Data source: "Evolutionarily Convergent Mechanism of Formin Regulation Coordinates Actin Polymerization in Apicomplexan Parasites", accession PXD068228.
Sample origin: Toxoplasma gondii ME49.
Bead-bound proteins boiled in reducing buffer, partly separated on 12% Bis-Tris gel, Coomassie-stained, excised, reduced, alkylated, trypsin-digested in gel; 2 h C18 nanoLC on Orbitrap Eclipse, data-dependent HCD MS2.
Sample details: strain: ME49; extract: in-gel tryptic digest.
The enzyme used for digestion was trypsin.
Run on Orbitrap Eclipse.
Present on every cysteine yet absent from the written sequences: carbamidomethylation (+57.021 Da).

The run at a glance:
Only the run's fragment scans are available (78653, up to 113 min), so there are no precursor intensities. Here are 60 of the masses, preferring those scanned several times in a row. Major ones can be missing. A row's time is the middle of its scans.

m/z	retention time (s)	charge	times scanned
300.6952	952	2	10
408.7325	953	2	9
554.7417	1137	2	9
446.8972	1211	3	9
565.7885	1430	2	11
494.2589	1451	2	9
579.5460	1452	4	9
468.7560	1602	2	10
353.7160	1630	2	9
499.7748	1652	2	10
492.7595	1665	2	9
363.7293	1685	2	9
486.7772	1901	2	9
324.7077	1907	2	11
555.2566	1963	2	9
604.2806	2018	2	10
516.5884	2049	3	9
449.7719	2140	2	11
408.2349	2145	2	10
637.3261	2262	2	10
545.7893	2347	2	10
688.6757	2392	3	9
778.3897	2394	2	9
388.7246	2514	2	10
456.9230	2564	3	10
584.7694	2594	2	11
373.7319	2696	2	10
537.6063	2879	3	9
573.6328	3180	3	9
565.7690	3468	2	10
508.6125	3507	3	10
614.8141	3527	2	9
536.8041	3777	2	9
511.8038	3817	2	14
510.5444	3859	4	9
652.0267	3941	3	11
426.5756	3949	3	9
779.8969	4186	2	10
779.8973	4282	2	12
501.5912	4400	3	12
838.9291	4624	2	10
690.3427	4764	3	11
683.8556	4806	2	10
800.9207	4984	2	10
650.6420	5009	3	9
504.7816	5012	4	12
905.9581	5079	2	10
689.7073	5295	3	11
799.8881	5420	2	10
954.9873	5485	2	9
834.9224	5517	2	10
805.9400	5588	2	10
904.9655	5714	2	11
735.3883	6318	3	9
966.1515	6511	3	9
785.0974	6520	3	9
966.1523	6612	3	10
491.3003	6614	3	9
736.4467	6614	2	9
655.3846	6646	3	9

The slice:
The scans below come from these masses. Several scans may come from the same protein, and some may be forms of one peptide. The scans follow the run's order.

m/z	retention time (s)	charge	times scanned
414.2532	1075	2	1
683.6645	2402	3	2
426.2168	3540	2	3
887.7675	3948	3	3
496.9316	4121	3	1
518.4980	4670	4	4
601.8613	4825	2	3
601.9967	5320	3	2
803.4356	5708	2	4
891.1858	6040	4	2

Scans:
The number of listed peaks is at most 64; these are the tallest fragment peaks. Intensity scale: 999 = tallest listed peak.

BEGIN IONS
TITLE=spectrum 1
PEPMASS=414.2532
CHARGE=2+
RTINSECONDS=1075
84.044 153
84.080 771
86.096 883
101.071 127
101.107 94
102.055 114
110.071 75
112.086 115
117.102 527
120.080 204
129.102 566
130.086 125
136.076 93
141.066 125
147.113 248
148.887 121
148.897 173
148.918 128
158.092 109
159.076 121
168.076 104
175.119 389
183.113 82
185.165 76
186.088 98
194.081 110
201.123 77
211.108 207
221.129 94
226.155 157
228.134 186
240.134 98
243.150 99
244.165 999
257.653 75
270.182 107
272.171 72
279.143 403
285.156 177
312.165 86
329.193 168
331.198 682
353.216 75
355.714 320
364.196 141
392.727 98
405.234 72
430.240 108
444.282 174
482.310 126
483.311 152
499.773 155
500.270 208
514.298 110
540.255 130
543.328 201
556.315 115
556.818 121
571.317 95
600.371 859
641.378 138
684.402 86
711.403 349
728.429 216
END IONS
Suggested sequence: VQGVISPK
P(correct): 99%
Alternatives: -
Annotated peaks:
84.044,Q-NH3 immonium
84.080,K-NH3 immonium
86.096,L/I immonium
101.071,Q immonium
101.107,K immonium
129.102,y1-H2O+
130.086,y1-NH3+
147.113,y1+
158.092,internal-QG-CO
183.113,internal-IS-H2O
186.088,internal-QG
201.123,internal-IS
211.108,b2-NH3+
226.155,y2-H2O+
228.134,b2+
244.165,y2+
270.182,internal-GVI
285.156,b3+
331.198,y3+
355.714,y7-H2O++
444.282,y4+
600.371,y6+
711.403,y7-NH3+
728.429,y7+

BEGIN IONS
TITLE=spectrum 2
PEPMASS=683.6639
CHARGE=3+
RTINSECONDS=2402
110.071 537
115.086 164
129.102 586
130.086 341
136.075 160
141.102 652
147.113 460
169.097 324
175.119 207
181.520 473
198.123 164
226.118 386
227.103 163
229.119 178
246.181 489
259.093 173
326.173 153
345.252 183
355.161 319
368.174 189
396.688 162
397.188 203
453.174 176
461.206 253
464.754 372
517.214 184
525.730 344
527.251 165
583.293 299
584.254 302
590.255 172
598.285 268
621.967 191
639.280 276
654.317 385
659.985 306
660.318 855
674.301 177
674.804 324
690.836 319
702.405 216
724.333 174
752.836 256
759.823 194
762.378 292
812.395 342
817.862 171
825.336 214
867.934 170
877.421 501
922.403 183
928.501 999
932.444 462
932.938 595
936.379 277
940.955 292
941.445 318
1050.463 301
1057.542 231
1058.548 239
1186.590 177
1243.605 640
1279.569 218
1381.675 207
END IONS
Suggested sequence: APQETAAHGEEPEVEEVVK
P(correct): 99%
Alternatives: -
Annotated peaks:
110.071,H immonium
129.102,y1-H2O+
130.086,y1-NH3+
141.102,a2+
147.113,y1+
169.097,b2+
246.181,y2+
326.173,internal-PEV
345.252,y3+
355.161,internal-PQE
453.174,internal-HGEE
464.754,y8++
527.251,b5+
584.254,internal-PEVEE
598.285,b6+
659.985,y18+++
674.301,b13++
690.836,y12++
702.405,y6+
812.395,y15++
928.501,y8+
932.444,y17-NH3++
932.938,y17-NH3++ 13C
940.955,y17++
1057.542,y9+
1058.548,y9+ 13C
1186.590,y10+
1243.605,y11+

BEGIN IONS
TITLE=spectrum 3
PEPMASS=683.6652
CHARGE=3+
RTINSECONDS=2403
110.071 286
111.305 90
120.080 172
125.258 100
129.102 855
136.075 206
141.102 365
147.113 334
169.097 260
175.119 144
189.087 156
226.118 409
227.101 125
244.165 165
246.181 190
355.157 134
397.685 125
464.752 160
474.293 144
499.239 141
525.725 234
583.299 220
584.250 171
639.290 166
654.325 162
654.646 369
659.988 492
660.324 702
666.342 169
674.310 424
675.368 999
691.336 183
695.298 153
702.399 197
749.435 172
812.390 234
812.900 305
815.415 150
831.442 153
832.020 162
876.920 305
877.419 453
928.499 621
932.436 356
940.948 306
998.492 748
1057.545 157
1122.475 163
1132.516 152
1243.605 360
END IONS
The same precursor as scan 2 and at about the same time. Shared peaks include scan 2's y6+, y8+, y8++, y9+, y11+, y15++, y17++ and y18+++.
Suggested sequence: APQETAAHGEEPEVEEVVK
P(correct): 99%
Alternatives: -
Annotated peaks:
110.071,H immonium
129.102,y1-H2O+
141.102,a2+
147.113,y1+
169.097,b2+
246.181,y2+
464.752,y8++
474.293,y4+
659.988,y18+++
660.324,y18+++ 13C
702.399,y6+
812.390,y15++
831.442,y7+
876.920,y16++
877.419,y16++ 13C
928.499,y8+
932.436,y17-NH3++
940.948,y17++
1057.545,y9+
1243.605,y11+

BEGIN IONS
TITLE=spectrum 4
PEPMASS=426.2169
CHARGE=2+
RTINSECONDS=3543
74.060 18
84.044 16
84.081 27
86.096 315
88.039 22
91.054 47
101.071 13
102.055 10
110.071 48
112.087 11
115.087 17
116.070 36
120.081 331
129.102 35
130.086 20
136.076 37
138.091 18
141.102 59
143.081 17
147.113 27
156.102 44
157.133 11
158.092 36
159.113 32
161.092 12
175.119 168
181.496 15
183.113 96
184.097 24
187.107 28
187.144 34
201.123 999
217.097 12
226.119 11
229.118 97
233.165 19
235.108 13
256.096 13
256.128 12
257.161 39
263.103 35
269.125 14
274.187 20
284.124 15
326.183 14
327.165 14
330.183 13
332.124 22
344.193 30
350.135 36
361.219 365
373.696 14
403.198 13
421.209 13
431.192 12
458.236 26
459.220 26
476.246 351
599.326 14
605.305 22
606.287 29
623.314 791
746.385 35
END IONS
Suggested sequence: DLFDSVR
P(correct): 99%
Alternatives: -
Annotated peaks:
86.096,L/I immonium
88.039,a1+
112.087,R-NH3 immonium
120.081,F immonium
158.092,y1-NH3+
159.113,internal-SV-CO
175.119,y1+
187.107,internal-SV
201.123,a2+
229.118,b2+
235.108,internal-FD-CO
257.161,y2-NH3+
263.103,internal-FD
274.187,y2+
332.124,internal-FDS-H2O
344.193,y3-NH3+
350.135,internal-FDS
361.219,y3+
458.236,y4-H2O+
459.220,y4-NH3+
476.246,y4+
605.305,y5-H2O+
606.287,y5-NH3+
623.314,y5+

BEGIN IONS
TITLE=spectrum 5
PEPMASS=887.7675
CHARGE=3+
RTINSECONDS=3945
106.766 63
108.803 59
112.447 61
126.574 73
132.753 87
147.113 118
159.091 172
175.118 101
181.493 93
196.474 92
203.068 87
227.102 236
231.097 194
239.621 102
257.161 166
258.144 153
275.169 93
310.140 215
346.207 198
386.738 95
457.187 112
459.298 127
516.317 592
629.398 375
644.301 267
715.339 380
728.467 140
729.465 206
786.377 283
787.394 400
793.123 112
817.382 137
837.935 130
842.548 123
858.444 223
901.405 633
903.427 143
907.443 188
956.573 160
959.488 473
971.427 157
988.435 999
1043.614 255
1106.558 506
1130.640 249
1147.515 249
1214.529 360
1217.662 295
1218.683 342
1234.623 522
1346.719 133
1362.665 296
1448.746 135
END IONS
Suggested sequence: RAEESAAADSPETESSSDLVIGLAQK
P(correct): 99%
Alternatives: -
Annotated peaks:
147.113,y1+
203.068,internal-DS
227.102,internal-PE
231.097,internal-ET
257.161,y2-H2O+
258.144,y2-NH3+
275.169,y2+
346.207,y3+
459.298,y4+
516.317,y5+
629.398,y6+
644.301,b6+
715.339,b7+
728.467,y7+
786.377,b8+
901.405,b9+
956.573,y9+
988.435,b10+
1043.614,y10+
1130.640,y11+
1214.529,b12+
1217.662,y12+
1346.719,y13+
Looks chimeric with: AAGDVQQFTAAAQEAAAR (2+), giving y1+ 175.118, b8+ 817.382, y9+ 858.444, y10+ 959.488, y11+ 1106.558, y12+ 1234.623

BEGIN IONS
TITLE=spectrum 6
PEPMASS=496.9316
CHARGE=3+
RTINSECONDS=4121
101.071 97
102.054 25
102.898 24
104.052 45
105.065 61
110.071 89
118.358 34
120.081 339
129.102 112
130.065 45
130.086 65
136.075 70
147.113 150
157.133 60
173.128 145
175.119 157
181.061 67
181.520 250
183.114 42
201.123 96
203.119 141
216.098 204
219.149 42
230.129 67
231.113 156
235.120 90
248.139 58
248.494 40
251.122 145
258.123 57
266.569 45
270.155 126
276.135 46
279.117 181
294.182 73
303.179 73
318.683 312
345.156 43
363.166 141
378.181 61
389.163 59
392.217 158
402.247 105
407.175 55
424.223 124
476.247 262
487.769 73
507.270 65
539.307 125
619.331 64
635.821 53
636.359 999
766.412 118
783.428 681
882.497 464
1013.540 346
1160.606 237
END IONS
Suggested sequence: ISQFMVFPHVQR
P(correct): 99%
Alternatives: -
Annotated peaks:
101.071,Q immonium
104.052,M immonium
110.071,H immonium
120.081,F immonium
173.128,a2+
175.119,y1+
183.114,b2-H2O+
201.123,b2+
216.098,internal-SQ
235.120,internal-PH
248.139,internal-QF-CO
251.122,internal-FM-CO
270.155,y4++
276.135,internal-QF
279.117,internal-FM
303.179,y2+
318.683,y5++
345.156,internal-SQF-H2O
363.166,internal-SQF
392.217,y6++
402.247,y3+
407.175,internal-QFM
476.247,b4+
507.270,y8++
539.307,y4+
619.331,y5-NH3+
636.359,y5+
783.428,y6+
882.497,y7+
1013.540,y8+
1160.606,y9+

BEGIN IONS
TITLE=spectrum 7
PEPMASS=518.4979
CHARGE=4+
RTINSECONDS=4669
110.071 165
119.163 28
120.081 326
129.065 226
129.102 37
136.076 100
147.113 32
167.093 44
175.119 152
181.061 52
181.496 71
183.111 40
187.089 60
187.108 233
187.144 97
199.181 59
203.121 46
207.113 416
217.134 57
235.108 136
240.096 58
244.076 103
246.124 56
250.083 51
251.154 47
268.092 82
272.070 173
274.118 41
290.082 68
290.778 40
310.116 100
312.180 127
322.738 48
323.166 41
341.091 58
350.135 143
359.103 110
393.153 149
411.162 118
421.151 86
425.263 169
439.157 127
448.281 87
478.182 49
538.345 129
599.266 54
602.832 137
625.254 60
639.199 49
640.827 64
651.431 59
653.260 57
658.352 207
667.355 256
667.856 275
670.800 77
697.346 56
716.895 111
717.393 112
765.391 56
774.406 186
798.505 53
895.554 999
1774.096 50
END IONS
Suggested sequence: ECSFDVEDGHPFLLLHR
P(correct): 99%
Alternatives: -
Annotated peaks:
110.071,H immonium
120.081,F immonium
175.119,y1+
207.113,internal-SF-CO
235.108,internal-SF
272.070,b2-H2O+
290.082,b2+
310.116,internal-DGH
312.180,y2+
350.135,internal-SFD
359.103,b3-H2O+
425.263,y3+
439.157,internal-EDGH
448.281,y7++
538.345,y4+
602.832,y10++
639.199,b5+
651.431,y5+
658.352,y11-H2O++
667.355,y11++
667.856,y11++ 13C
716.895,y12++
717.393,y12++ 13C
765.391,y13-H2O++
774.406,y13++
798.505,y6+
895.554,y7+

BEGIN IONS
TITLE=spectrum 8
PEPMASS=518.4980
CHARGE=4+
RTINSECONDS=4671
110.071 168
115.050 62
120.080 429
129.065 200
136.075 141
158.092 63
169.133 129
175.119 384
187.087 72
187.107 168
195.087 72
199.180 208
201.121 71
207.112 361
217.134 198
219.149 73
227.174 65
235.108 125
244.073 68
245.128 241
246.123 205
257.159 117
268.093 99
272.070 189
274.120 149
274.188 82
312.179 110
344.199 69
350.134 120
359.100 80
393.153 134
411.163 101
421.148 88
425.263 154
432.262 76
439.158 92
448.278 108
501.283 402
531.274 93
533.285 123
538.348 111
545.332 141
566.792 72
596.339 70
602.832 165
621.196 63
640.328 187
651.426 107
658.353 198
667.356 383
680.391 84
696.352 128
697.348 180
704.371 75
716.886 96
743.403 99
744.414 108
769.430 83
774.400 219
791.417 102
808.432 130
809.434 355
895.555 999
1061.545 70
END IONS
The same precursor as scan 7 and at about the same time. Recurring here: that scan's y4+, y5+, y7+, y7++, y10++, y11++, y12++ and y13++.
Suggested sequence: ECSFDVEDGHPFLLLHR
P(correct): 99%
Alternatives: -
Annotated peaks:
110.071,H immonium
120.080,F immonium
158.092,y1-NH3+
175.119,y1+
272.070,b2-H2O+
312.179,y2+
350.134,internal-SFD
359.100,b3-H2O+
425.263,y3+
439.158,internal-EDGH
448.278,y7++
538.348,y4+
602.832,y10++
621.196,b5-H2O+
651.426,y5+
658.353,y11-H2O++
667.356,y11++
716.886,y12++
774.400,y13++
895.555,y7+

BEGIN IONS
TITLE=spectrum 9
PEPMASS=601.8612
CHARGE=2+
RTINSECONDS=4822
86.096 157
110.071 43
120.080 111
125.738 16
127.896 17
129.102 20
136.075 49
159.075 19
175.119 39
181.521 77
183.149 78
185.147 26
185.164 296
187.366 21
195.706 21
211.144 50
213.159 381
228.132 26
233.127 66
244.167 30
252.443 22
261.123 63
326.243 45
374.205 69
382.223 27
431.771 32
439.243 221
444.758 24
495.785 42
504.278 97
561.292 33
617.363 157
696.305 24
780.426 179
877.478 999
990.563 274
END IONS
Suggested sequence: VILPYLVTER
P(correct): 99%
Alternatives: -
Annotated peaks:
86.096,L/I immonium
136.075,Y immonium
175.119,y1+
183.149,internal-LP-CO
185.164,a2+
211.144,internal-LP
213.159,b2+
233.127,internal-PY-CO
261.123,internal-PY
326.243,b3+
374.205,internal-LPY
439.243,y7++
495.785,y8++
504.278,y4+
617.363,y5+
780.426,y6+
877.478,y7+
990.563,y8+

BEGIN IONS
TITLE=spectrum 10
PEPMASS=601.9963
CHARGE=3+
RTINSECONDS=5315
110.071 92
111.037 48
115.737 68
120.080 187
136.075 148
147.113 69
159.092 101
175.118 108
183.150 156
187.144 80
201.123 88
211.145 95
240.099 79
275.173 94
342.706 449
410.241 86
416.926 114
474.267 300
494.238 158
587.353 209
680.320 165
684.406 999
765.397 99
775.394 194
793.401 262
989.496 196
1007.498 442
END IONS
Suggested sequence: ENLHWLVDIPLAQQK
P(correct): 99%
Alternatives: -
Annotated peaks:
110.071,H immonium
147.113,y1+
159.092,W immonium
183.150,internal-IP-CO
211.145,internal-IP
275.173,y2+
342.706,y6++
410.241,internal-PLAQ
474.267,y4+
494.238,b4+
587.353,y5+
680.320,b5+
684.406,y6+
775.394,b6-H2O+
793.401,b6+
989.496,b8-H2O+
1007.498,b8+

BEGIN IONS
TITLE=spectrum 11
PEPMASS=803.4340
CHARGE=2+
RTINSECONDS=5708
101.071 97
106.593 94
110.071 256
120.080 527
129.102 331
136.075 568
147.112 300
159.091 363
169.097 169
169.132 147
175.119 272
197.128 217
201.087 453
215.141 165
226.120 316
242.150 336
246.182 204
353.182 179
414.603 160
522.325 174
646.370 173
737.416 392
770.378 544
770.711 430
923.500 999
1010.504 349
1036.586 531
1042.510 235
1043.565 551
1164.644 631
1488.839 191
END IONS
Suggested sequence: AELQQLWSQLYVK
P(correct): 99%
Alternatives: -
Annotated peaks:
101.071,Q immonium
129.102,y1-H2O+
136.075,Y immonium
147.112,y1+
159.091,W immonium
201.087,b2+
242.150,internal-LQ
246.182,y2+
522.325,y4+
737.416,y6+
923.500,y7+
1036.586,y8+
1164.644,y9+

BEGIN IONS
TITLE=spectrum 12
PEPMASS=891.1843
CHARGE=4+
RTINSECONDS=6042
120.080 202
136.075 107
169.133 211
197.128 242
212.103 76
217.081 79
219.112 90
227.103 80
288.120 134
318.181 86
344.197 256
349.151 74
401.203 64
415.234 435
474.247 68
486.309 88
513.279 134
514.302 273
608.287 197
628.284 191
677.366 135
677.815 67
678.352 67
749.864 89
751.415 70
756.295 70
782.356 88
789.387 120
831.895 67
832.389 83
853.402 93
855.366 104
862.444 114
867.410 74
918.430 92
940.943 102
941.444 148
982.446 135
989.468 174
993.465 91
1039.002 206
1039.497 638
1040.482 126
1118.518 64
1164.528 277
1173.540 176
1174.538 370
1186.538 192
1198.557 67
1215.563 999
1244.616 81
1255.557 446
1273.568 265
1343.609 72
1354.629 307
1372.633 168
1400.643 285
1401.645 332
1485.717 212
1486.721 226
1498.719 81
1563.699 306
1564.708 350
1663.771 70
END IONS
Suggested sequence: TDALVSHEEGFSVLPVFAVYGQPEAEFEHSAAK
P(correct): 99%
Alternatives: -
Annotated peaks:
120.080,F immonium
136.075,Y immonium
169.133,internal-PV-CO
197.128,internal-PV
217.081,b2+
219.112,internal-FA
227.103,internal-PE
288.120,b3+
318.181,internal-VFA
344.197,internal-PVF
349.151,internal-YGQ
401.203,b4+
415.234,internal-PVFA
513.279,y5+
514.302,internal-PVFAV
608.287,y11++
628.284,b12-H2O++
677.366,internal-PVFAVY
677.815,b13-H2O++
782.356,y14++
789.387,y7+
831.895,y15++
853.402,b8+
867.410,y16++
918.430,y8+
940.943,y17++
941.444,y17++ 13C
982.446,b9+
989.468,y9+
1039.002,y19++
1118.518,y10+
1186.538,b11+
1215.563,y11+
1255.557,b12-H2O+
1273.568,b12+
1343.609,y12+
1354.629,b13-H2O+
1372.633,b13+
1400.643,y13+
1401.645,y13+ 13C
1485.717,b14+
1486.721,b14+ 13C
1563.699,y14+
1564.708,y14+ 13C
1663.771,b31-H2O++

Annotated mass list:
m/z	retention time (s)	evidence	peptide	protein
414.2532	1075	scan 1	VQGVISPK	HAT1
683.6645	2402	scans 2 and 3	APQETAAHGEEPEVEEVVK	HAT1
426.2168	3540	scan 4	DLFDSVR	HAT1
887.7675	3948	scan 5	RAEESAAADSPETESSSDLVIGLAQK	HAT1
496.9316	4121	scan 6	ISQFMVFPHVQR	HAT1
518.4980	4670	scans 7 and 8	ECSFDVEDGHPFLLLHR	HAT1
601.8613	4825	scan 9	VILPYLVTER	HAT1
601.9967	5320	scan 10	ENLHWLVDIPLAQQK	HAT1
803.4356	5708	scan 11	AELQQLWSQLYVK	HAT1
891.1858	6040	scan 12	TDALVSHEEGFSVLPVFAVYGQPEAEFEHSAAK	HAT1

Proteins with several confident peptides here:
- Scans 1, 2, 3, 4, 5, 6, 7, 8, 9, 10, 11 and 12: 10 peptides of histone acetyltransferase (HAT1, A0A125YLW9). These scans cover residues 100-107, 121-127, 192-210, 215-231, 255-264, 291-316, 371-403, 468-479 and 690-717 of its 741 residues.